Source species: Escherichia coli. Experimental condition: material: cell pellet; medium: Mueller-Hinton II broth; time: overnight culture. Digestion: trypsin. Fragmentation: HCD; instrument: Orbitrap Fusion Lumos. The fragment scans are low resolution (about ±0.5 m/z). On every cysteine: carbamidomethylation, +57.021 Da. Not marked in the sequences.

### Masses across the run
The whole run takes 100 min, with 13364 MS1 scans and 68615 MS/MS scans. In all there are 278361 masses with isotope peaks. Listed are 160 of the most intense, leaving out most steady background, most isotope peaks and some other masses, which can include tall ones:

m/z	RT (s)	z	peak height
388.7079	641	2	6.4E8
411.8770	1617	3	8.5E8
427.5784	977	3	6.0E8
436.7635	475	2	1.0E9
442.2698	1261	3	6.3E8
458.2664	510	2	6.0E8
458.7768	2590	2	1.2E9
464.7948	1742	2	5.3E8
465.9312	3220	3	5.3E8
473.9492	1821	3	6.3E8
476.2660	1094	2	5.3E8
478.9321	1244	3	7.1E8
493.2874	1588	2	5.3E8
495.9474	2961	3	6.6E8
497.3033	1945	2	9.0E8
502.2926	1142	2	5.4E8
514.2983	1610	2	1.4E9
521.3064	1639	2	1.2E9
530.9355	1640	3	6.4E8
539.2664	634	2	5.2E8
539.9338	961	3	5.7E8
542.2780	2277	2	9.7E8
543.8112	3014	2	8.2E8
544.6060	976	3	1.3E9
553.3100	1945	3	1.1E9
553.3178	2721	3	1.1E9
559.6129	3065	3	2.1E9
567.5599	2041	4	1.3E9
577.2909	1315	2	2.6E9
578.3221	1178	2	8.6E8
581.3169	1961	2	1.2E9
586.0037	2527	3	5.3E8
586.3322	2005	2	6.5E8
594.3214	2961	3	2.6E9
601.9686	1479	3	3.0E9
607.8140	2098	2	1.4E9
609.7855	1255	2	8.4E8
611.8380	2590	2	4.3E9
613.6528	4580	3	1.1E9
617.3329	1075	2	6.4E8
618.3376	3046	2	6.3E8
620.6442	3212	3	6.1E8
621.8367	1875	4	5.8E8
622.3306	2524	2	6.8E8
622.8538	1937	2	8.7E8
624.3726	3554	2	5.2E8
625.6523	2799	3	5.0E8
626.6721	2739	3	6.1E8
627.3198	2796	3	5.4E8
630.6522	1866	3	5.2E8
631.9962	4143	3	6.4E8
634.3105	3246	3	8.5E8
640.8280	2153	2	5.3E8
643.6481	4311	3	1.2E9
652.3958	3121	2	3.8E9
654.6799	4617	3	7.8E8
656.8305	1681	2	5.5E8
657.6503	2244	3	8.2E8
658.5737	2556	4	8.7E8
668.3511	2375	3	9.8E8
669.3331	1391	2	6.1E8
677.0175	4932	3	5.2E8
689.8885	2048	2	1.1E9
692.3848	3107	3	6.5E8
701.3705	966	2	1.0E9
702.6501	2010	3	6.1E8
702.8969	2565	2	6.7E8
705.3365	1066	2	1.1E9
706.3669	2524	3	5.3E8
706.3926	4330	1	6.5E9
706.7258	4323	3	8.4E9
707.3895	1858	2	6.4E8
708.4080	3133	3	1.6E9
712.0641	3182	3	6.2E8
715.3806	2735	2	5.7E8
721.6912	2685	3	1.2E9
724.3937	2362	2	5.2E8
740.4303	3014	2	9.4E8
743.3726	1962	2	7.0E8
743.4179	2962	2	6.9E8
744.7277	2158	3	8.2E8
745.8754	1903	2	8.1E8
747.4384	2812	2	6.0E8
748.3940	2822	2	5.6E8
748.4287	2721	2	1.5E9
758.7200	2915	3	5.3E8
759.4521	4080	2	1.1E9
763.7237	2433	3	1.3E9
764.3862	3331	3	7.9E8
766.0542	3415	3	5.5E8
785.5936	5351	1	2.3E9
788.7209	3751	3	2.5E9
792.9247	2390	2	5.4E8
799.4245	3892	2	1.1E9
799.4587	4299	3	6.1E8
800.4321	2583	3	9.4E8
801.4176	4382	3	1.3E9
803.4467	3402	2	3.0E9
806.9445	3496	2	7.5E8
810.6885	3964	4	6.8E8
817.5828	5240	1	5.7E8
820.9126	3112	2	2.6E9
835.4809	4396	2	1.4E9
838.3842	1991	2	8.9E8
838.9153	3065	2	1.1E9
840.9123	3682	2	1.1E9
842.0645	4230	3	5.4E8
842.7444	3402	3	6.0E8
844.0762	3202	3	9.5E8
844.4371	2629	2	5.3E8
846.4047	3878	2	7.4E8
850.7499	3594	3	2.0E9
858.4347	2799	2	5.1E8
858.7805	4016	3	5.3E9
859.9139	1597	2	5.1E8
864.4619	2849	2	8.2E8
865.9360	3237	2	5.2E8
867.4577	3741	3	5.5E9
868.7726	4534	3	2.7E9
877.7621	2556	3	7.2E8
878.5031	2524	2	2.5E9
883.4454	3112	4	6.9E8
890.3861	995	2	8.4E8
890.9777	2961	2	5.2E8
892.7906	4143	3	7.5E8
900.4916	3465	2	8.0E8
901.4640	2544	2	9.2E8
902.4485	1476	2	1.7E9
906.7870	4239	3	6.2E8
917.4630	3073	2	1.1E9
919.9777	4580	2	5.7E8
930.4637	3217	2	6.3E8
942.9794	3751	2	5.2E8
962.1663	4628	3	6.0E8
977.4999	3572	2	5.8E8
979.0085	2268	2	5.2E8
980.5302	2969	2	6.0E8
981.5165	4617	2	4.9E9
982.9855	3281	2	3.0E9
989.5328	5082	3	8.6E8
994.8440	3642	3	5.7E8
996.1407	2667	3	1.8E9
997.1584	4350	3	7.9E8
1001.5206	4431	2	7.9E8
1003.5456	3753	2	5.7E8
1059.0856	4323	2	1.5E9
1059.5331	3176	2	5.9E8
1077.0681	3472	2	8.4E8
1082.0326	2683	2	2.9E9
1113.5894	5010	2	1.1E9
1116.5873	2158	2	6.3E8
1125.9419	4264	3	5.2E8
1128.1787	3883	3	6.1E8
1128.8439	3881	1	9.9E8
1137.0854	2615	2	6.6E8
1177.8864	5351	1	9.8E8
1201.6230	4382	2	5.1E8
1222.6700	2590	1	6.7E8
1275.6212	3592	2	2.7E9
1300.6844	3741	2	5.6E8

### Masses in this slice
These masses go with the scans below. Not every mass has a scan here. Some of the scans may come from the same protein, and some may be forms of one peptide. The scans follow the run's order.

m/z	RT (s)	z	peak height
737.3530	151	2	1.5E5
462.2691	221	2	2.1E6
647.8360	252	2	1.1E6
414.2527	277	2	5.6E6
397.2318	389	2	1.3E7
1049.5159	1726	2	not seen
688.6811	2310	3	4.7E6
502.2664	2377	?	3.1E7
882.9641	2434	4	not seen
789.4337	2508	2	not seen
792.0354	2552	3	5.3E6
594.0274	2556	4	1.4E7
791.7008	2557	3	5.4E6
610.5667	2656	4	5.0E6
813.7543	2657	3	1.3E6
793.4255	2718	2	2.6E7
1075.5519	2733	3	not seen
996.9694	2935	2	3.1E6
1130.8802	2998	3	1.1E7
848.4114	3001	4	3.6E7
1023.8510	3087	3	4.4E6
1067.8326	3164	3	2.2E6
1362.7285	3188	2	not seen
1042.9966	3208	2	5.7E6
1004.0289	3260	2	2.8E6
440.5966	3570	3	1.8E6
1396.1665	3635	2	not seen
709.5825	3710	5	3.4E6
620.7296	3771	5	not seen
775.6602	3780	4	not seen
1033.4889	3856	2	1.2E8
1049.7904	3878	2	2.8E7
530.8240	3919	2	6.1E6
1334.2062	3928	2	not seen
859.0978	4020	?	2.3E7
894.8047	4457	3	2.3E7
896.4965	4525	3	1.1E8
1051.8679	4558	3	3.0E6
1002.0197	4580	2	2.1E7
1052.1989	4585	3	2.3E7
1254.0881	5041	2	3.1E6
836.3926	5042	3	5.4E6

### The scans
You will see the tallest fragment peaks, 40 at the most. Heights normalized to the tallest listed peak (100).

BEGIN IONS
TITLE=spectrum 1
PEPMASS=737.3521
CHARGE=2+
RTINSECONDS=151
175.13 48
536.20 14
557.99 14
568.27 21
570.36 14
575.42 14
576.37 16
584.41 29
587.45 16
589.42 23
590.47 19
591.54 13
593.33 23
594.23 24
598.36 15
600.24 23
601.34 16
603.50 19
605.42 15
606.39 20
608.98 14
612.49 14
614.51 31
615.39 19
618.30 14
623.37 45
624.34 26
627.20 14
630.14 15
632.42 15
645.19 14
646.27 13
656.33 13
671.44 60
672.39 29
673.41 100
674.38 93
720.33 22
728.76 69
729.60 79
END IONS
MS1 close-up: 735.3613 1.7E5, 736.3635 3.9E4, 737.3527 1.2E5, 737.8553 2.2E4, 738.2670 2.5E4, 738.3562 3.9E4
Top candidate: AECQNQQGNLRR, 0.30; alternatively RAECQNQQGNLR, 0.30
More than one sequence is compatible with the scan.
Marked peaks, taking the likeliest candidate:
- 728.76: precursor-H2O^2
- 175.13: y1
- 598.36: y5-NH3

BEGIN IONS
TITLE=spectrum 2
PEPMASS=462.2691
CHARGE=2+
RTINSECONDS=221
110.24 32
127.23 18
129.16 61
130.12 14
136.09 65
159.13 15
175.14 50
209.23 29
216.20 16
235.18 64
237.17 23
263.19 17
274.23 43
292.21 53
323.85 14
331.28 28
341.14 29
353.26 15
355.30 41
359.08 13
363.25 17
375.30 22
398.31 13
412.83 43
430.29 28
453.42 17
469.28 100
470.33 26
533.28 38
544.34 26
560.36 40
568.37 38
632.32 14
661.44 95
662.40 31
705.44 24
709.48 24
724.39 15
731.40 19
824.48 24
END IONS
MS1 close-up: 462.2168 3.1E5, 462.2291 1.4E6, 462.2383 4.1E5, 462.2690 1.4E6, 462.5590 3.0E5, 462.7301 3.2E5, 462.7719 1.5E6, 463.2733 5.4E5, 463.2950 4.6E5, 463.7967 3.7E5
Top candidate: VYTGKVTR, 0.99
Marked peaks:
- 661.44: y6
- 136.09: immonium Y
- 235.18: a2
- 175.14: y1
- 412.83: y7^2
- 560.36: y5
- 662.40: y6 M+1
- 331.28: y6^2
- 824.48: y7
- 375.30: y3
- 731.40: b7-H2O
- 263.19: b2
- 453.42: precursor-H2O^2

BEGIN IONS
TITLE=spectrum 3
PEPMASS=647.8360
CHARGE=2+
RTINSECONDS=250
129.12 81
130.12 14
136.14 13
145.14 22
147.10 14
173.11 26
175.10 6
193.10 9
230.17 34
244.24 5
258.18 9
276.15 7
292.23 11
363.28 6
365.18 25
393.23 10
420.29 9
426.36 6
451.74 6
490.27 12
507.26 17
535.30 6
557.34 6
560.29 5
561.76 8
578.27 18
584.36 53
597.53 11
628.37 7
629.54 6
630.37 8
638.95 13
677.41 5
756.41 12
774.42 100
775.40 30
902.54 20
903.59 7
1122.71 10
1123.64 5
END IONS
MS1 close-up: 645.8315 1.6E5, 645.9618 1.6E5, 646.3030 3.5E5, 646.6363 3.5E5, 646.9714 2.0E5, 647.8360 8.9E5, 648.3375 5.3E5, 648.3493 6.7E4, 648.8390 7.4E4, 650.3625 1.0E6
Top candidate: TAGYKPVASGSEK, 0.99
Marked peaks:
- 774.42: y8
- 129.12: y1-H2O
- 230.17: b3
- 775.40: y8 M+1
- 173.11: b2
- 365.18: a4
- 145.14: a2
- 902.54: y9
- 578.27: y6
- 507.26: y5
- 147.10: y1
- 638.95: precursor-H2O^2
- 136.14: immonium Y
- 756.41: y8-H2O
- 490.27: y5-NH3
- 597.53: y12^2
- 393.23: b4
- 1122.71: y11
- 420.29: y4
- 258.18: y2-H2O
- 561.76: y11^2
- 903.59: y9 M+1
- 276.15: y2
- 451.74: y9^2
- 363.28: y3
- 1123.64: y11 M+1
- 677.41: y7
- 560.29: y6-H2O

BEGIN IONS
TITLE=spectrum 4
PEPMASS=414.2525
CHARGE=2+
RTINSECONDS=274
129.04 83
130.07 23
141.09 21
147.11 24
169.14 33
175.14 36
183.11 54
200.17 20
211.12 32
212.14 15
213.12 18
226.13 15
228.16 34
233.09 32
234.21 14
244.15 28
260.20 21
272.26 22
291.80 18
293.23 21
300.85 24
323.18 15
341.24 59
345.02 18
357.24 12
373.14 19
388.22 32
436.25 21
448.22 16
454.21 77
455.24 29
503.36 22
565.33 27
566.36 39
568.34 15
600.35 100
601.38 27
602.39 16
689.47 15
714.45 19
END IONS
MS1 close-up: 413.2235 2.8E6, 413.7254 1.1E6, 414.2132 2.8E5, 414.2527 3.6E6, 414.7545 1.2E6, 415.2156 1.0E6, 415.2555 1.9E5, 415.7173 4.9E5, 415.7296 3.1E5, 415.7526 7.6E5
Top candidate: INPDKIK, 0.95
Marked peaks:
- 600.35: y5
- 129.04: y1-H2O
- 341.24: b6^2
- 228.16: b2
- 211.12: b2-NH3
- 388.22: y3
- 601.38: y5 M+1
- 300.85: y5^2
- 147.11: y1
- 503.36: y4
- 260.20: y2
- 200.17: a2
- 714.45: y6
- 568.34: b5

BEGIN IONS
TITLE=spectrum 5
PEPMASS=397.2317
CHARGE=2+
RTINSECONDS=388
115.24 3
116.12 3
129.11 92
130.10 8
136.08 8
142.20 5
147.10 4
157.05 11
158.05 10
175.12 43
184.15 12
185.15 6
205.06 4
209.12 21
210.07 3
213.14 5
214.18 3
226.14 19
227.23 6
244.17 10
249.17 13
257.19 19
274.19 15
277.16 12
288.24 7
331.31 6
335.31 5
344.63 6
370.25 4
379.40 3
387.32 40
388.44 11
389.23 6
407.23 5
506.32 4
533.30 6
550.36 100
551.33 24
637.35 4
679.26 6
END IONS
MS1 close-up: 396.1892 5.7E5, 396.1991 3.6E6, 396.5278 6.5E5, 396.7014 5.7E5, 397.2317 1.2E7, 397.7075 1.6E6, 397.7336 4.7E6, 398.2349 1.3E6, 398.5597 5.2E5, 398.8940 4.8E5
Top candidate: SSALFIR, 0.50
Marked peaks:
- 175.12: y1 or b2
- 157.05: b2-H2O or y1-H2O
- 288.24: y2
- 331.31: a4
- 506.32: b5
- 147.10: a2

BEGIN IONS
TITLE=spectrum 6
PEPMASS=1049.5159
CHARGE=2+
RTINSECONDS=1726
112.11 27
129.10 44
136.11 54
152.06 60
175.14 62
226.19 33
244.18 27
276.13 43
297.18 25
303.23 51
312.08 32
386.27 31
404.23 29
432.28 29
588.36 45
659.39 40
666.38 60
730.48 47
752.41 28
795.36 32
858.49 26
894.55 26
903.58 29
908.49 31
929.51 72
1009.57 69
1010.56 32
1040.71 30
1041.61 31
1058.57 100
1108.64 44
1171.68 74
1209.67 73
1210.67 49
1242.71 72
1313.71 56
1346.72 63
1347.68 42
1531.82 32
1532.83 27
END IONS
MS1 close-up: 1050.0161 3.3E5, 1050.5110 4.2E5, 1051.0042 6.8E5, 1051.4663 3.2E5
Top candidate: KFQYGQHTVTLETGMMAR, 0.99
Marked peaks:
- 1209.67: y11
- 1009.57: y9
- 1346.72: y12
- 175.14: y1
- 666.38: y6
- 136.11: immonium Y
- 1210.67: y11 M+1
- 1108.64: y10
- 276.13: b2
- 1347.68: y12 M+1
- 1531.82: y14
- 1010.56: y9 M+1
- 795.36: y7
- 386.27: b3-H2O
- 908.49: y8
- 1040.71: precursor-H2O^2
- 404.23: b3
- 752.41: b6
- 1532.83: y14 M+1

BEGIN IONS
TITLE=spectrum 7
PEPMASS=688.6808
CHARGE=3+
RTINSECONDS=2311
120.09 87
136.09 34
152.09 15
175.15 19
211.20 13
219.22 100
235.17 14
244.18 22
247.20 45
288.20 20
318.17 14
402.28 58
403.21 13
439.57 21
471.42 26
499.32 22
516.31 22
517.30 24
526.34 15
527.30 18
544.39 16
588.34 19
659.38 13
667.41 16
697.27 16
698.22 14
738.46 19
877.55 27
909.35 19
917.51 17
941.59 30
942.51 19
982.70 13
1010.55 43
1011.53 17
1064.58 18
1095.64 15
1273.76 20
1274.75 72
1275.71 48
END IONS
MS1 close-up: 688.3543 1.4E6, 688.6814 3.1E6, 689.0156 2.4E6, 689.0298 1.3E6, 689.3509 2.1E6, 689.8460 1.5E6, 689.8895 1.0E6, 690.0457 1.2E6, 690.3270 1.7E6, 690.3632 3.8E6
Top candidate: no reliable match

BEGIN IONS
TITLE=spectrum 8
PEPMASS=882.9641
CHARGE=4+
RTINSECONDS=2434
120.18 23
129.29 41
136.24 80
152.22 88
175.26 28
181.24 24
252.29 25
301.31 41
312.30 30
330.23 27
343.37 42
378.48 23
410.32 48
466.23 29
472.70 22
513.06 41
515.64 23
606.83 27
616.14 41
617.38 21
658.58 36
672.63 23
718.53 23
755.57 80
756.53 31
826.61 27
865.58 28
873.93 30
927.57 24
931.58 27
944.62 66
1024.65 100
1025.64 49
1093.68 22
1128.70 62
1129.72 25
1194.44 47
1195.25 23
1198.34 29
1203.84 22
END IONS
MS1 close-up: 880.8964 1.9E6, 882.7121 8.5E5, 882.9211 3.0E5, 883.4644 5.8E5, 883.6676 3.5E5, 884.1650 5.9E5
Top candidate: AVTAHHTVLVSNIIGVERNEYTVPTAPAEDAPR with an M+1 precursor, 0.55; alternatively AVTAHHTVLVSNIIGVERN(deam)EYTVPTAPAEDAPR, 0.15; alternatively AVTAHHTVLVSN(deam)IIGVERNEYTVPTAPAEDAPR, 0.05
Marked peaks, taking the likeliest candidate:
- 1024.65: y10
- 136.24: immonium Y
- 755.57: y7
- 1025.64: y10 M+1
- 1194.44: b22-H2O^2
- 343.37: y3 or b4
- 513.06: y10^2
- 616.14: b12^2
- 658.58: y6
- 756.53: y7 M+1
- 466.23: b9^2
- 175.26: y1
- 826.61: y8
- 927.57: y9
- 515.64: b10^2
- 672.63: b13^2 or y18^3
- 718.53: b7
- 378.48: y7^2

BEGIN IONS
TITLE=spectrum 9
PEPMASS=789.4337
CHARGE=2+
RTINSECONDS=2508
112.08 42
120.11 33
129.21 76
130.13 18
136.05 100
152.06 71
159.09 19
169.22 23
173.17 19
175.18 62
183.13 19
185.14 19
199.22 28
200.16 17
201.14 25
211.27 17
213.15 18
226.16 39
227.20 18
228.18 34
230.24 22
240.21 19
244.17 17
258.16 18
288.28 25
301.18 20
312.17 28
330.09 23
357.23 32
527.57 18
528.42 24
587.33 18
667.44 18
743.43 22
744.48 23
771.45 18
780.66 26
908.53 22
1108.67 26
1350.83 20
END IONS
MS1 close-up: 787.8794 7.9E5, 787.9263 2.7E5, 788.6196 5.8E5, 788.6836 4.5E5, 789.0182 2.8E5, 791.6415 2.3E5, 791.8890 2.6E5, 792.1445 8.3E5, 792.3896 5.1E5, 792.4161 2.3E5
Top candidate: VQELAEKLYSELR, 0.99
Marked peaks:
- 136.05: immonium Y
- 175.18: y1
- 228.18: b2
- 357.23: b3
- 780.66: precursor-H2O^2
- 1108.67: y9
- 288.28: y2
- 908.53: y7
- 1350.83: y11
- 667.44: y5
- 211.27: b2-NH3

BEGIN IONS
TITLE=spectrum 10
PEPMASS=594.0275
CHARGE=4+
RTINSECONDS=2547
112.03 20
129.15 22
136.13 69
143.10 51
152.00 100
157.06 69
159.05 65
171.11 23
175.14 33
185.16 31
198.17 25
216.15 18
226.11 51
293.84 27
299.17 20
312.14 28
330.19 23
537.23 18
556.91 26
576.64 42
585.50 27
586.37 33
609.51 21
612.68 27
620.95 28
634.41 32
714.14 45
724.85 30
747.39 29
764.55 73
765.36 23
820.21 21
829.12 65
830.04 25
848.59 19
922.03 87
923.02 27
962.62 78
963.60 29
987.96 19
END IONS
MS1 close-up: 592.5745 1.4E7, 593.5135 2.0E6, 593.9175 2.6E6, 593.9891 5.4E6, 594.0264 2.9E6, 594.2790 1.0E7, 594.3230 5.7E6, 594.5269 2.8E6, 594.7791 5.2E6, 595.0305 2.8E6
Top candidate: ALQSMWETWQEMHEPGTRR, 0.99
Marked peaks:
- 922.03: y14^2
- 962.62: b16-H2O^2
- 764.55: y12^2
- 157.06: a2 or y1-H2O
- 159.05: immonium W
- 829.12: y13^2
- 714.14: y11^2
- 175.14: y1
- 586.37: y5
- 185.16: b2
- 620.95: y10^2
- 293.84: y5^2
- 556.91: y9^2

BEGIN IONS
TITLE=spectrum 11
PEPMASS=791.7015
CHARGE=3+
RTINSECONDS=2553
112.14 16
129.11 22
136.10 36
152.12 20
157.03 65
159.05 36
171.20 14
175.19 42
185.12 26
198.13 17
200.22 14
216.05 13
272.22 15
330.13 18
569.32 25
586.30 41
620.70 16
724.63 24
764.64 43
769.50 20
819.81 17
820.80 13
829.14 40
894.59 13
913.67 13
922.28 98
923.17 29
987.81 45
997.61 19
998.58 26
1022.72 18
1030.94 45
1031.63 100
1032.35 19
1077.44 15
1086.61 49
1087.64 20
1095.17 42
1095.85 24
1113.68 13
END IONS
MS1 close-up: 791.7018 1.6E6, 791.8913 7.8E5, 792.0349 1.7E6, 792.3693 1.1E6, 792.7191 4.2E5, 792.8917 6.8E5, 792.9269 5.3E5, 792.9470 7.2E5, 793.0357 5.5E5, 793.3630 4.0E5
The same neutral mass as scan 10, at another charge and at about the same time. The peaks in common include scan 10's b2, y1, y5, y10^2, y12^2, y13^2 and y14^2.
Top candidate: ALQSMWETWQEMHEPGTRR, 0.99
Marked peaks:
- 922.28: y14^2
- 157.03: a2 or y1-H2O
- 987.81: y15^2
- 1030.94: y16^2
- 764.64: y12^2
- 1095.17: y17^2
- 175.19: y1
- 586.30: y5
- 829.14: y13^2
- 159.05: immonium W
- 185.12: b2
- 569.32: y5-NH3
- 620.70: y10^2
- 894.59: b14^2

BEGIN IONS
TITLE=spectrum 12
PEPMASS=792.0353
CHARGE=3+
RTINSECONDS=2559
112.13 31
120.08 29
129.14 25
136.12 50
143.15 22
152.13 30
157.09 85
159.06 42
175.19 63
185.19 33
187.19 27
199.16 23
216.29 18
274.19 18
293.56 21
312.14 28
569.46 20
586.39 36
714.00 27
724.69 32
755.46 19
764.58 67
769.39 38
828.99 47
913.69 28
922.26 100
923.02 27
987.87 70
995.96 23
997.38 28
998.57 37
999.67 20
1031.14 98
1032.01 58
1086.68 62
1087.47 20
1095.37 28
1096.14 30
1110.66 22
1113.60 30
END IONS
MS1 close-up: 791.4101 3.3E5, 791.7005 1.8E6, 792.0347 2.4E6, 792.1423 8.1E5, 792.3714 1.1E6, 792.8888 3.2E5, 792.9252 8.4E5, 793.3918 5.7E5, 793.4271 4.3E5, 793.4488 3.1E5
Top candidate: ALQSMWETWQEMHEPGTRR with an M+1 precursor, 0.98
Marked peaks:
- 922.26: y14^2
- 1031.14: y16^2
- 157.09: a2 or y1-H2O
- 987.87: y15^2
- 764.58: y12^2
- 175.19: y1
- 828.99: y13^2
- 159.06: immonium W
- 586.39: y5
- 185.19: b2
- 1095.37: y17^2
- 714.00: y11^2
- 569.46: y5-NH3
- 755.46: y12-H2O^2

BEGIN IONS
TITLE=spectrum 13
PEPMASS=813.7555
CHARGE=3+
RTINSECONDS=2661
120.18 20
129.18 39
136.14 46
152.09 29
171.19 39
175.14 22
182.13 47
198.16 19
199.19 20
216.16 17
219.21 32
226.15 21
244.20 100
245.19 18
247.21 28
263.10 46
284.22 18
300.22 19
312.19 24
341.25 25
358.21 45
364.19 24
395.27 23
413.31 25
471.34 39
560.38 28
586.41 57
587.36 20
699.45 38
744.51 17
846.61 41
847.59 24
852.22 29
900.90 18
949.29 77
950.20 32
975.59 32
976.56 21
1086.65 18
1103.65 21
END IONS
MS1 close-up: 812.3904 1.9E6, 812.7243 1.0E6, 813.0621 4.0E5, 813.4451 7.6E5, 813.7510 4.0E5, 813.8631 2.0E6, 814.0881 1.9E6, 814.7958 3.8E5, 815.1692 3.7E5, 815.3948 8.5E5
Top candidate: QSITLPPHLDTGSSNFALHTFR, 0.90
Marked peaks:
- 949.29: y17^2
- 852.22: y15^2
- 560.38: y4
- 413.31: b4-NH3 or y11^3
- 312.19: b3-NH3
- 175.14: y1
- 1103.65: y20-H2O^2
- 199.19: b2-NH3
- 120.18: immonium F
- 198.16: b2-H2O
- 900.90: y16^2
- 216.16: b2
- 744.51: y6

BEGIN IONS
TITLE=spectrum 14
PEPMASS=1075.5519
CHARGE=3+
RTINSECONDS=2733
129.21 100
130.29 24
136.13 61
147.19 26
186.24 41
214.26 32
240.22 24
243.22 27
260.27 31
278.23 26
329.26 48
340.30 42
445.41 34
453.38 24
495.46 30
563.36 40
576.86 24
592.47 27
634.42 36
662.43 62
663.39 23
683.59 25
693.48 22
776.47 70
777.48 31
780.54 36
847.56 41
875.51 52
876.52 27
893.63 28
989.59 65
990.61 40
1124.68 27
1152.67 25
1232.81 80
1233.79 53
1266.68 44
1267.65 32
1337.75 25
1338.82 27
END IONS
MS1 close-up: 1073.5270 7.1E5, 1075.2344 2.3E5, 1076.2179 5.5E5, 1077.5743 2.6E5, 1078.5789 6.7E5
Top candidate: RGDYAVNVNYNVQNAGEKPLEISTFGQLK, 0.99
Marked peaks:
- 129.21: a1 or y1-H2O
- 1232.81: y11
- 776.47: b7
- 989.59: b9
- 662.43: b6
- 136.13: immonium Y
- 1233.79: y11 M+1
- 875.51: b8
- 329.26: b3
- 1266.68: b11 or b23^2
- 847.56: a8
- 186.24: a2
- 990.61: b9 M+1
- 563.36: b5
- 780.54: y7
- 445.41: y4
- 214.26: b2
- 777.48: b7 M+1
- 260.27: y2
- 495.46: b9^2
- 893.63: y8
- 243.22: y2-NH3
- 876.52: b8 M+1
- 1124.68: a10
- 592.47: y5
- 147.19: y1
- 1337.75: a12
- 1152.67: b10
- 683.59: b12^2
- 576.86: b10^2
- 663.39: b6 M+1
- 693.48: y6

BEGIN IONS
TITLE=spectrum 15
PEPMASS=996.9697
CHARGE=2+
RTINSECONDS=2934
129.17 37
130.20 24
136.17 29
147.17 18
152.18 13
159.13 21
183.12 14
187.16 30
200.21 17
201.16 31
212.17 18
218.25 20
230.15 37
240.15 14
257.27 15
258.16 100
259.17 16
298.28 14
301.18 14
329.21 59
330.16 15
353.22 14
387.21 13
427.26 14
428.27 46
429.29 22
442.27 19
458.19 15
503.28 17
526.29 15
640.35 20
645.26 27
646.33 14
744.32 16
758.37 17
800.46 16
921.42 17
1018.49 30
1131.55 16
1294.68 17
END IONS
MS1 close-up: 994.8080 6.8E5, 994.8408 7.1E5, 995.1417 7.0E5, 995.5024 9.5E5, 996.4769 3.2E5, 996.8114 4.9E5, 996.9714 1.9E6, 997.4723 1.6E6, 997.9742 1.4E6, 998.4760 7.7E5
Top candidate: AWAEQLYLSMCHEVQK, 0.99
Marked peaks:
- 258.16: b2
- 329.21: b3
- 230.15: a2
- 129.17: y1-H2O
- 1018.49: y8
- 136.17: immonium Y
- 159.13: immonium W
- 640.35: y5
- 147.17: y1
- 1294.68: y10
- 503.28: y4
- 800.46: y6
- 1131.55: y9
- 257.27: y2-H2O
- 458.19: b4
- 301.18: a3
- 240.15: b2-H2O

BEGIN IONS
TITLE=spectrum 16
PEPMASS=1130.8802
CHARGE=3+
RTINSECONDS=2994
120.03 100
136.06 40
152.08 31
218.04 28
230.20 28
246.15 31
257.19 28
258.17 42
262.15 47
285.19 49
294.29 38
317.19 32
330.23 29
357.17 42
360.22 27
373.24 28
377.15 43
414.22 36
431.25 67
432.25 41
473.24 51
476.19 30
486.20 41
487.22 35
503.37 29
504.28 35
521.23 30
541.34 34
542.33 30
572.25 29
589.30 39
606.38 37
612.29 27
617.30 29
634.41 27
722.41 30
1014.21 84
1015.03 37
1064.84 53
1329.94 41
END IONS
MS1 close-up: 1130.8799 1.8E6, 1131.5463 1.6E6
Top candidate: FNDSGIVGCLTVTPYYNRPSQEGLYQHFK, 0.90
Marked peaks:
- 120.03: immonium F
- 1014.21: y16^2
- 431.25: y3
- 1064.84: y17^2
- 262.15: b2
- 377.15: b3
- 1329.94: y22^2
- 136.06: immonium Y
- 294.29: y2
- 541.34: y4-H2O
- 521.23: b5
- 722.41: y5
- 503.37: b5-H2O
- 617.30: b6-NH3
- 634.41: b6
- 360.22: b3-NH3

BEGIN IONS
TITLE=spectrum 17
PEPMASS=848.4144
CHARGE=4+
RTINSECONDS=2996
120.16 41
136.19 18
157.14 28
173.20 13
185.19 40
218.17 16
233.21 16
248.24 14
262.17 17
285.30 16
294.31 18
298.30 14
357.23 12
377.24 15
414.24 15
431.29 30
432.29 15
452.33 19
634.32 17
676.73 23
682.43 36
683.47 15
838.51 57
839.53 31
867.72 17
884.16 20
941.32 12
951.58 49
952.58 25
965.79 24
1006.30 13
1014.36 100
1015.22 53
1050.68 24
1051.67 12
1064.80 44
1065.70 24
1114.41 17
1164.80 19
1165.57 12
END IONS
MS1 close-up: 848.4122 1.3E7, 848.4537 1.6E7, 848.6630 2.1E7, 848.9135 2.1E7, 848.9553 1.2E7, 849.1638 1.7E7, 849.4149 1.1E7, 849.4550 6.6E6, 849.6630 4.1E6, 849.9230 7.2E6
Same neutral mass as scan 16, at another charge and at about the same time. The peaks in common include scan 16's b2, b3, b6, y2, y3, y16^2 and y17^2.
Top candidate: FNDSGIVGCLTVTPYYNRPSQEGLYQHFK, 0.90
Marked peaks:
- 1014.36: y16^2
- 951.58: b17^2
- 1064.80: y17^2
- 120.16: immonium F
- 431.29: y3
- 965.79: y15^2
- 676.73: y16^3
- 884.16: y14^2
- 1164.80: y19^2
- 136.19: immonium Y
- 294.31: y2
- 1114.41: y18^2
- 262.17: b2
- 634.32: b6
- 377.24: b3
- 414.24: y3-NH3

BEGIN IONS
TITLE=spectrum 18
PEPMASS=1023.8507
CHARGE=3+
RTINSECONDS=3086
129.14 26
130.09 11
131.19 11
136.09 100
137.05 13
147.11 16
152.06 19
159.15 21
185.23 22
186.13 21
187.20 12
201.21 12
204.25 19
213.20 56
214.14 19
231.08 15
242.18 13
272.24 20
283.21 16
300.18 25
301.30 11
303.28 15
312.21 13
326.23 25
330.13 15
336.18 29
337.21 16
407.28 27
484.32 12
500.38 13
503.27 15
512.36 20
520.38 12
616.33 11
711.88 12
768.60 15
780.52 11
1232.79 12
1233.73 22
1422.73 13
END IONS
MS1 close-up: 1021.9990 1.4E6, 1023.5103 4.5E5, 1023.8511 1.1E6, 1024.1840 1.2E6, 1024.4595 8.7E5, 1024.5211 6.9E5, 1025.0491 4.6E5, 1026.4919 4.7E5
Top candidate: GDYAVNVNYNVQNAGEKPLEISTFGQLK with an M+1 precursor, 0.55
Marked peaks:
- 136.09: immonium Y
- 336.18: b3
- 407.28: b4
- 129.14: y1-H2O
- 204.25: b4^2
- 147.11: y1
- 242.18: y2-H2O
- 1232.79: y11
- 780.52: y7

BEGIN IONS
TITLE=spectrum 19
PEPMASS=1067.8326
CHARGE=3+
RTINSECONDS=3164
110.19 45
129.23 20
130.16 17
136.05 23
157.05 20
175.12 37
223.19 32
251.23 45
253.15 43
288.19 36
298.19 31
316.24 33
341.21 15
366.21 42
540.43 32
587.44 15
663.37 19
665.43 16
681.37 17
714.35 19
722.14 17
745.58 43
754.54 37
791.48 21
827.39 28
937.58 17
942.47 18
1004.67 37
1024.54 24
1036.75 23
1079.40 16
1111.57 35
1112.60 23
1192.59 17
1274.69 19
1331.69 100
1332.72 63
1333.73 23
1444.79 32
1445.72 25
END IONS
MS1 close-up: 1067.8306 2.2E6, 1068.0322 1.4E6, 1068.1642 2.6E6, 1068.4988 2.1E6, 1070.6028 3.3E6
Top candidate: EWLHDSQMDLHDIHIGYSSGTFSLQER, 0.90
Marked peaks:
- 1331.69: y12
- 1332.72: y12 M+1
- 110.19: immonium H
- 754.54: b12^2
- 175.12: y1
- 288.19: a2
- 1111.57: y10
- 316.24: b2
- 1444.79: y13
- 298.19: b2-H2O
- 1445.72: y13 M+1
- 1024.54: y9
- 136.05: immonium Y
- 1112.60: y10 M+1
- 791.48: y14^2
- 714.35: y13-NH3^2 or y13-H2O^2
- 1274.69: y11
- 663.37: b5-H2O
- 681.37: b5
- 937.58: y8
- 341.21: b5^2

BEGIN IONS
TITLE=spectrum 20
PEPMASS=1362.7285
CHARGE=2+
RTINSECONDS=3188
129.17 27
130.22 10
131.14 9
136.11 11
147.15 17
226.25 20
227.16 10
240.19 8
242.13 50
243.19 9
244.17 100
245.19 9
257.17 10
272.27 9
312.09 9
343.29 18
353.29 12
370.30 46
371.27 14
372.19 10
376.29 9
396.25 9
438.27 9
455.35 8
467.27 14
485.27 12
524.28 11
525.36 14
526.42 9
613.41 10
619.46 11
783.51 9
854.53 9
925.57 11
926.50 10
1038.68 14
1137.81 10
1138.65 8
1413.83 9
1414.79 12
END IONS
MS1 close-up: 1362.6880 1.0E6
Top candidate: LQQLGGGEAIPLEGREENIVFEVPK with an M+2 precursor, 0.90
Marked peaks:
- 244.17: y2
- 242.13: b2
- 370.30: b3
- 129.17: y1-H2O
- 226.25: y2-H2O
- 343.29: y3
- 147.15: y1
- 371.27: b3 M+1
- 353.29: b3-NH3
- 619.46: y5
- 854.53: b9
- 783.51: b8
- 455.35: a4

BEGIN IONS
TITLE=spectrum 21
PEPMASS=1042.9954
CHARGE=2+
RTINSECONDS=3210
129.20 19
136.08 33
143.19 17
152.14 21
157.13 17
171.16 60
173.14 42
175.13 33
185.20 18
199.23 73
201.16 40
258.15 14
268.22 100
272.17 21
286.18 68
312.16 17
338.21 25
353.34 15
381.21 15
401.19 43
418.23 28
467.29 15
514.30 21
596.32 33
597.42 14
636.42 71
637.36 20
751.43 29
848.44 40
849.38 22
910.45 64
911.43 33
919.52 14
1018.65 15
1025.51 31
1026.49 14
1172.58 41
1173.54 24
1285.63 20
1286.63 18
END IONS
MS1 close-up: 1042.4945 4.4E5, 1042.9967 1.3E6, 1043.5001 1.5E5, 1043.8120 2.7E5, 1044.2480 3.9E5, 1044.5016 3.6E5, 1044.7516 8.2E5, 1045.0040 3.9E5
Top candidate: unidentified

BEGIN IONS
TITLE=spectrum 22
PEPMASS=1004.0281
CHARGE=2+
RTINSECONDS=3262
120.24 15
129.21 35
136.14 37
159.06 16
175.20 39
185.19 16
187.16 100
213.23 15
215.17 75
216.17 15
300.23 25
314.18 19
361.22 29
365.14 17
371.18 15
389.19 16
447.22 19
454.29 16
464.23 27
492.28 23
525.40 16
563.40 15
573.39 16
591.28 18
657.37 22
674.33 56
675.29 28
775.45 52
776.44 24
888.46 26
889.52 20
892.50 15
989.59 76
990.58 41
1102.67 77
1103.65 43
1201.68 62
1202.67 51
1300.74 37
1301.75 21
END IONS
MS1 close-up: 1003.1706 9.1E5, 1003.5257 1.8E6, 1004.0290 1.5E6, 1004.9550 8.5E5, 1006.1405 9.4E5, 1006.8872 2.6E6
Top candidate: TLVGN(deam)GYVVITITPSEGER with an M+1 precursor, 0.90
Marked peaks:
- 187.16: a2
- 1102.67: y10
- 989.59: y9
- 215.17: b2
- 1201.68: y11
- 674.33: y6
- 775.45: y7
- 1202.67: y11 M+1
- 1103.65: y10 M+1
- 990.58: y9 M+1
- 175.20: y1
- 1300.74: y12
- 136.14: immonium Y
- 361.22: y3
- 675.29: y6 M+1
- 888.46: y8
- 776.44: y7 M+1
- 657.37: y6-NH3
- 1301.75: y12 M+1
- 314.18: b3
- 525.40: b6-H2O
- 371.18: b4

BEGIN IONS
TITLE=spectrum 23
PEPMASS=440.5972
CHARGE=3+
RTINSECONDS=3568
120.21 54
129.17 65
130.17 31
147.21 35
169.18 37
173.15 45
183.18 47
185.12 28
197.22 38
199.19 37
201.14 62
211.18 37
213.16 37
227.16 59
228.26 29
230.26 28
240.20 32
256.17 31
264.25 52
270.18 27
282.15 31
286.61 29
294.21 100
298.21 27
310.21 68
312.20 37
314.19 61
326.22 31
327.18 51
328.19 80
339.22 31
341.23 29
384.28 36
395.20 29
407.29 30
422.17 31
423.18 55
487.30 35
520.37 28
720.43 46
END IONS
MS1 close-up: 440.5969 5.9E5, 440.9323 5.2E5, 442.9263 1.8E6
Top candidate: MKNLIAELLFK, 0.99
Marked peaks:
- 294.21: y2
- 129.17: y1-H2O
- 120.21: immonium F
- 720.43: y6
- 487.30: b4
- 147.21: y1
- 407.29: y3
- 520.37: y4

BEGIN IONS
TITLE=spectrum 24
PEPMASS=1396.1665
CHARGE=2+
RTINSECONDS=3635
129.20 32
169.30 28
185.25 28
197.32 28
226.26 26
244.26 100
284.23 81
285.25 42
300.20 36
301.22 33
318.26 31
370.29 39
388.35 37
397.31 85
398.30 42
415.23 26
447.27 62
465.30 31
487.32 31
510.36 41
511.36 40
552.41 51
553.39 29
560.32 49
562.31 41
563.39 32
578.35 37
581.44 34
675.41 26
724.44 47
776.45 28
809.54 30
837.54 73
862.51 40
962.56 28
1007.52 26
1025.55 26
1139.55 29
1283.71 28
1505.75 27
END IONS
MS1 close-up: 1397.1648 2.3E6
Top candidate: TDTFLFHYNFPPYSVGETGMVGSPK, 0.90
Marked peaks:
- 244.26: y2
- 447.27: b4-H2O
- 560.32: b5-H2O
- 862.51: b7
- 370.29: y4-H2O
- 388.35: y4
- 578.35: b5
- 300.20: b3-H2O
- 129.20: y1-H2O
- 318.26: b3
- 465.30: b4
- 487.32: y5
- 1139.55: b9
- 776.45: y8
- 962.56: y10
- 1505.75: y15
- 1025.55: b8
- 675.41: y7
- 1007.52: b8-H2O
- 226.26: y2-H2O

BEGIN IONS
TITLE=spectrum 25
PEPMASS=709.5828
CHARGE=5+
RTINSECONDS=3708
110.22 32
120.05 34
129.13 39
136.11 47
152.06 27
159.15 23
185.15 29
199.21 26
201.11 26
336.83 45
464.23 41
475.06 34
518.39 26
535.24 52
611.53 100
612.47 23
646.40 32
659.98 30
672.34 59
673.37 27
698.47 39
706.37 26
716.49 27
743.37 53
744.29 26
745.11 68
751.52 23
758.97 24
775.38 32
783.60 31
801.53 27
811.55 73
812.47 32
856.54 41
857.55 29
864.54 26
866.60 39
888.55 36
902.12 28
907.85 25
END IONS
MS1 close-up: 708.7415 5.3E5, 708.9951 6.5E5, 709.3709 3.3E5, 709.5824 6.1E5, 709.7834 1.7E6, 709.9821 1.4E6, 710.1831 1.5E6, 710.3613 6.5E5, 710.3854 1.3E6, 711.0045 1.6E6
Top candidate: RVIESLIHSGEPLGLEAGSKAELMAVLAHAGMTR, 0.99
Marked peaks:
- 611.53: b11^2
- 811.55: b7
- 745.11: b14^2
- 672.34: y6
- 743.37: y7
- 535.24: y5
- 336.83: y6^2
- 856.54: y8
- 464.23: y4
- 698.47: b6
- 129.13: a1
- 475.06: b8^2
- 110.22: immonium H
- 812.47: b7 M+1
- 775.38: y23^3
- 659.98: b12^2
- 185.15: b3^2
- 857.55: y8 M+1
- 801.53: b15^2
- 673.37: y6 M+1
- 716.49: b13^2
- 744.29: y7 M+1
- 706.37: precursor-H2O^5
- 518.39: b9^2
- 907.85: y18^2
- 758.97: b22^3

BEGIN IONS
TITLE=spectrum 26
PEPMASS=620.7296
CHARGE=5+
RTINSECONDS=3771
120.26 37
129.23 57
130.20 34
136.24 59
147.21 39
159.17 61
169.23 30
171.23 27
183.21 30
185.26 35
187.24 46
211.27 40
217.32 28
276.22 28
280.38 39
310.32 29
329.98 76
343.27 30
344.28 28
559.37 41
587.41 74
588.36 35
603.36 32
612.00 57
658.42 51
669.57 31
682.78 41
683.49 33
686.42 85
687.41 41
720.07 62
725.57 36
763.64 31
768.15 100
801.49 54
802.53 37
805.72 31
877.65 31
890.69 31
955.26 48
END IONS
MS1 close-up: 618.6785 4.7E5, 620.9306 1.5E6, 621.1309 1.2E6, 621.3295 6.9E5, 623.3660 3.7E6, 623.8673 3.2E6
Top candidate: GERPFVLGPTHEEVITDLIRNELSSYK, 0.99
Marked peaks:
- 686.42: b6
- 587.41: b5
- 159.17: a2
- 136.24: immonium Y
- 129.23: y1-H2O
- 955.26: y16^2
- 187.24: b2
- 687.41: b6 M+1
- 147.21: y1
- 120.26: immonium F
- 725.57: b13^2
- 588.36: b5 M+1
- 890.69: y15^2
- 805.72: y21^3
- 343.27: b3
- 310.32: y2

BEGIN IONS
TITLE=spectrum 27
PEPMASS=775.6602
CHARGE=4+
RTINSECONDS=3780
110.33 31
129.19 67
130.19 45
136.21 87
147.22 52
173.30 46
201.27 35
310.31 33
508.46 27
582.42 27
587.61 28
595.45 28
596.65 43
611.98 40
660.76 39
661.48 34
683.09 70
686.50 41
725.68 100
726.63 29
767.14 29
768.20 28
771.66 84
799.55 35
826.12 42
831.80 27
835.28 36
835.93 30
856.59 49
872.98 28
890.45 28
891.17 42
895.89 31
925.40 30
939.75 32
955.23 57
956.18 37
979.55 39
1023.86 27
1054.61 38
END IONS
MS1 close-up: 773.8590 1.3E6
The same neutral mass as scan 26, at another charge and at about the same time. The peaks in common include scan 26's b6, b13^2, y1, y2, y15^2 and y16^2.
Top candidate: GERPFVLGPTHEEVITDLIRNELSSYK, 0.99
Marked peaks:
- 725.68: b13^2
- 136.21: immonium Y
- 683.09: y17^3
- 129.19: y1-H2O
- 955.23: y16^2
- 147.22: y1
- 856.59: b8
- 596.65: b11^2
- 826.12: y14^2
- 686.50: b6
- 611.98: y10^2
- 1054.61: b10
- 835.28: b22^3
- 799.55: b7
- 310.31: y2
- 939.75: b17^2
- 110.33: immonium H
- 890.45: y15^2
- 872.98: b23^3 or b16-H2O^2
- 1023.86: y17^2
- 831.80: b15^2

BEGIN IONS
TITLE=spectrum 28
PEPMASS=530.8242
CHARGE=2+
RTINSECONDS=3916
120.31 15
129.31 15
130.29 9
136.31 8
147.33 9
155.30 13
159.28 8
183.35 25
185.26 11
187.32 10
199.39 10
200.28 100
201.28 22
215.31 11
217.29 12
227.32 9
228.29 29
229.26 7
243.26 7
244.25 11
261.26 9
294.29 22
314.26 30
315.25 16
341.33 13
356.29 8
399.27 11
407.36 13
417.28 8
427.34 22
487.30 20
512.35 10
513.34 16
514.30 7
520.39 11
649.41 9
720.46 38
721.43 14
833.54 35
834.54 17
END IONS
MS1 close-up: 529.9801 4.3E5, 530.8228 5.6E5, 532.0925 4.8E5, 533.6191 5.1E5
Relative to scan 23, this peptide measures about 259.14 Da lighter. Recurring here: scan 23's y1, y2, y3, y4 and y6. Moved by the same mass: that scan's b4 to 228.29 (b2 here).
Top candidate: NLIAELLFK, 0.99
Marked peaks:
- 200.28: a2
- 720.46: y6
- 833.54: y7
- 228.29: b2
- 294.29: y2
- 834.54: y7 M+1
- 513.34: a5
- 721.43: y6 M+1
- 407.36: y3
- 341.33: b3
- 520.39: y4
- 147.33: y1
- 649.41: y5

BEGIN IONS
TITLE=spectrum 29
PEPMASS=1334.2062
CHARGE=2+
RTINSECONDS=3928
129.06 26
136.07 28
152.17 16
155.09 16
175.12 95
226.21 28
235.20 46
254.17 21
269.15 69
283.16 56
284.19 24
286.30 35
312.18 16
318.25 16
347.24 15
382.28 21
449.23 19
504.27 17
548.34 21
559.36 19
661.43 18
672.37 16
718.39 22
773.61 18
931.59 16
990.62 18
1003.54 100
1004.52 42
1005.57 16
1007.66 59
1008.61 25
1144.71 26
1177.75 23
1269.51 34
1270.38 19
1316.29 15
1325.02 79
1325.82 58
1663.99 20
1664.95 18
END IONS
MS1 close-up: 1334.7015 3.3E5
Top candidate: ERPGVMFADMELIGIPHTIVLGDR with an M+1 precursor, 0.90
Marked peaks:
- 1003.54: b9
- 175.12: y1
- 1325.02: precursor-H2O^2
- 269.15: b2-NH3
- 1007.66: y9
- 1004.52: b9 M+1
- 286.30: b2
- 1269.51: y23^2
- 1008.61: y9 M+1
- 1177.75: y11
- 1663.99: y15
- 559.36: y5
- 773.61: y7
- 1664.95: y15 M+1
- 990.62: y9-NH3
- 672.37: y6
- 347.24: y3

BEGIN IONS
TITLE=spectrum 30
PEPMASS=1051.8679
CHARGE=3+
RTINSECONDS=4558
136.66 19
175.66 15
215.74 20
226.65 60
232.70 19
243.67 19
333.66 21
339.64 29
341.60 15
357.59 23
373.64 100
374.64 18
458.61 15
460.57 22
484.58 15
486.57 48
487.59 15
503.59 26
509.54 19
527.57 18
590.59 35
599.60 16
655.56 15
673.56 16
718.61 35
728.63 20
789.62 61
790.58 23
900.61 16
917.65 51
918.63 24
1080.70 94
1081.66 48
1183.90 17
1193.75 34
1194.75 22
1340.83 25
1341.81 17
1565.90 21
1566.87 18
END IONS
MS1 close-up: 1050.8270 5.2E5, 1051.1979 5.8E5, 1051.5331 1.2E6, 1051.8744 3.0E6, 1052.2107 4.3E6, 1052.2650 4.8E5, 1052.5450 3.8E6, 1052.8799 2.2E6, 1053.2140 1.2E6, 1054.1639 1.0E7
Top candidate: ELNSTQPFQLLETSPQFIYQAQSGLTGR, 0.90
Marked peaks:
- 1080.70: y10
- 789.62: y8
- 917.65: y9 or b8
- 1081.66: y10 M+1
- 590.59: y6
- 718.61: y7
- 1193.75: y11
- 503.59: y5
- 1340.83: y12
- 790.58: y8 M+1
- 357.59: b3
- 1194.75: y11 M+1
- 1565.90: y14
- 333.66: y3
- 527.57: b5-H2O
- 1566.87: y14 M+1
- 1341.81: y12 M+1
- 900.61: b8-NH3 or y9-NH3
- 673.56: b6
- 655.56: b6-H2O

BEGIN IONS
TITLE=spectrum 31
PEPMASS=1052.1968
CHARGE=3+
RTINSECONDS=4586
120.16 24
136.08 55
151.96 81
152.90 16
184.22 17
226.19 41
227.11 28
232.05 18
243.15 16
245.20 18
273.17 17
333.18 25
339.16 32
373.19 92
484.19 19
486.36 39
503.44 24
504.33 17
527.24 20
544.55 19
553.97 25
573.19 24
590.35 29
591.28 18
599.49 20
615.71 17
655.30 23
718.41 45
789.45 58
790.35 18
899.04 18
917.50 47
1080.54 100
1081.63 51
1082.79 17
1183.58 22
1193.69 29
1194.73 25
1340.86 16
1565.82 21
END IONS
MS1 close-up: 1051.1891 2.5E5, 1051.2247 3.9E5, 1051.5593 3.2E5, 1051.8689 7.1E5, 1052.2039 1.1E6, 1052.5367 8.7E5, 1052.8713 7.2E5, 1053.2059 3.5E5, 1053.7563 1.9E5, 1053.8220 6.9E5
Top candidate: ELNSTQPFQLLETSPQFIYQAQSGLTGR with an M+1 precursor, 0.40; alternatively ELNSTQPFQ(deam)LLETSPQFIYQAQSGLTGR, 0.30; alternatively ELNSTQPFQLLETSPQ(deam)FIYQAQSGLTGR, 0.10
Marked peaks, taking the likeliest candidate:
- 1080.54: y10
- 789.45: y8
- 136.08: immonium Y
- 1081.63: y10 M+1
- 917.50: y9 or b8
- 718.41: y7
- 339.16: b3-H2O
- 590.35: y6
- 1193.69: y11
- 333.18: y3
- 1194.73: y11 M+1
- 120.16: immonium F
- 503.44: y5
- 655.30: b6-H2O
- 1183.58: b20^2 or y21-H2O^2
- 1565.82: y14
- 527.24: b5-H2O
- 232.05: y2
- 790.35: y8 M+1
- 273.17: b5^2
- 243.15: b2
- 1340.86: y12

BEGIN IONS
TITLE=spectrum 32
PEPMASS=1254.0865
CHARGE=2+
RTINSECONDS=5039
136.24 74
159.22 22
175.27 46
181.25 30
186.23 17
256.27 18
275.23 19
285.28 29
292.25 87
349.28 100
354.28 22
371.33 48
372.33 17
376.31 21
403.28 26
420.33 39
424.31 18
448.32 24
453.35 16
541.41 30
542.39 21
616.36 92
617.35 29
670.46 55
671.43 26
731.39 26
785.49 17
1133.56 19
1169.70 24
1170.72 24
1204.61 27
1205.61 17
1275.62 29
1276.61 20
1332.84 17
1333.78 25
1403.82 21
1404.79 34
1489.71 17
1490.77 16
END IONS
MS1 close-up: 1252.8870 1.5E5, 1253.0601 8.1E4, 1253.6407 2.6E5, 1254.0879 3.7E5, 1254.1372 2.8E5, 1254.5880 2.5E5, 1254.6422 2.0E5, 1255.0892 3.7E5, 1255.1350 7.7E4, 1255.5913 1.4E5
Top candidate: YQGVVGLEGDTLAACLEDYFMR, 0.99
Marked peaks:
- 349.28: b3
- 616.36: y4
- 292.25: b2
- 175.27: y1
- 420.33: a4
- 617.35: y4 M+1
- 1275.62: y10
- 1204.61: y9
- 731.39: y5
- 448.32: b4
- 1276.61: y10 M+1
- 275.23: b2-NH3
- 1133.56: y8
- 1205.61: y9 M+1
- 1489.71: y12
- 453.35: y3
- 1490.77: y12 M+1

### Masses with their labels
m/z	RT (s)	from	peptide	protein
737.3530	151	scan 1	AECQNQQGNLRR (only a guess)	-
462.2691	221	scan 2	VYTGKVTR	pnp
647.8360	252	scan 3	TAGYKPVASGSEK	bioD1
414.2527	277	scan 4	INPDKIK	pnp
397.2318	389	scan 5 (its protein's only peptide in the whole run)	SSALFIR (only a guess)	Transposase (A0A0H3JDI8), if the peptide is right (rests on one peptide)
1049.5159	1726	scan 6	KFQYGQHTVTLETGMMAR	pnp
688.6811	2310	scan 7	unlabelled	-
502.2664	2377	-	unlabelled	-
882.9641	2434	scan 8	AVTAHHTVLVSNIIGVERNEYTVPTAPAEDAPR with an M+1 precursor (uncertain)	speA, if the peptide is right
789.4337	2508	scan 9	VQELAEKLYSELR	proS
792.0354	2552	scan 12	ALQSMWETWQEMHEPGTRR with an M+1 precursor	speA
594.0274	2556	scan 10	ALQSMWETWQEMHEPGTRR	speA
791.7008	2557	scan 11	ALQSMWETWQEMHEPGTRR	speA
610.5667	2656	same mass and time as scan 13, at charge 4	QSITLPPHLDTGSSNFALHTFR	yidC
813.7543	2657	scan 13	QSITLPPHLDTGSSNFALHTFR	yidC
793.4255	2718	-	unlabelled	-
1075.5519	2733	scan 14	RGDYAVNVNYNVQNAGEKPLEISTFGQLK	yidC
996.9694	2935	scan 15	AWAEQLYLSMCHEVQK	speA
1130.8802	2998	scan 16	FNDSGIVGCLTVTPYYNRPSQEGLYQHFK	dapA
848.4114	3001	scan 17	FNDSGIVGCLTVTPYYNRPSQEGLYQHFK	dapA
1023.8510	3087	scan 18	GDYAVNVNYNVQNAGEKPLEISTFGQLK with an M+1 precursor (uncertain)	yidC, if the peptide is right
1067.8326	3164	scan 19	EWLHDSQMDLHDIHIGYSSGTFSLQER	speA
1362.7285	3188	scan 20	LQQLGGGEAIPLEGREENIVFEVPK with an M+2 precursor	ispH
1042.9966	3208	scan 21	unlabelled	-
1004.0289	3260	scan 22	TLVGN(deam)GYVVITITPSEGER with an M+1 precursor	hslO
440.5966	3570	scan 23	MKNLIAELLFK	iraP
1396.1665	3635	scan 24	TDTFLFHYNFPPYSVGETGMVGSPK	pnp
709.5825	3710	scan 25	RVIESLIHSGEPLGLEAGSKAELMAVLAHAGMTR	speA
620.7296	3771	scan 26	GERPFVLGPTHEEVITDLIRNELSSYK	proS
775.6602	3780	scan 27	GERPFVLGPTHEEVITDLIRNELSSYK	proS
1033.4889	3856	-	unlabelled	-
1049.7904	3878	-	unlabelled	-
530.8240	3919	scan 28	NLIAELLFK	iraP
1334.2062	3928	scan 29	ERPGVMFADMELIGIPHTIVLGDR with an M+1 precursor	proS
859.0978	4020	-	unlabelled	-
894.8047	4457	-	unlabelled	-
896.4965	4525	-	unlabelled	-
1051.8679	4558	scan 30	ELNSTQPFQLLETSPQFIYQAQSGLTGR	yidC
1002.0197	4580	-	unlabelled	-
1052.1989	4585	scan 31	ELNSTQPFQLLETSPQFIYQAQSGLTGR with an M+1 precursor (only a guess)	yidC, if the peptide is right
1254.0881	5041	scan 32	YQGVVGLEGDTLAACLEDYFMR	hslO
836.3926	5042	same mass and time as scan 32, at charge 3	YQGVVGLEGDTLAACLEDYFMR	hslO

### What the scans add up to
- Scans 2, 4, 6 and 24: 4 peptides of Polyribonucleotide nucleotidyltransferase (pnp, Q8X9M3). These scans cover residues 8-25, 373-397, 560-566 and 624-631 of its 711 residues.
- Scans 9, 26, 27 and 29: 3 peptides of Proline--tRNA ligase (proS, Q8X8W2). These scans cover residues 100-126, 489-501 and 514-537 of its 572 residues.
- Scans 10, 11, 12, 15, 19 and 25: 4 peptides of Biosynthetic arginine decarboxylase (speA, Q8XCX9). These scans cover residues 133-166, 397-415 and 419-461 of its 658 residues. Scan 8 may belong here too.
- Scans 13, 14 and 30: 3 peptides of Membrane protein insertase YidC (yidC, P65625). These scans cover residues 90-117 and 169-219 of its 548 residues. Scans 18 and 31 may belong here too.
- Scans 22 and 32: 2 peptides of 33 kDa chaperonin (hslO, P0A6Y7). These scans cover residues 106-146 of its 292 residues.
- Scans 23 and 28: 2 peptides of Anti-adapter protein IraP (iraP, P0AAP0). These scans cover residues 1-11 of its 86 residues.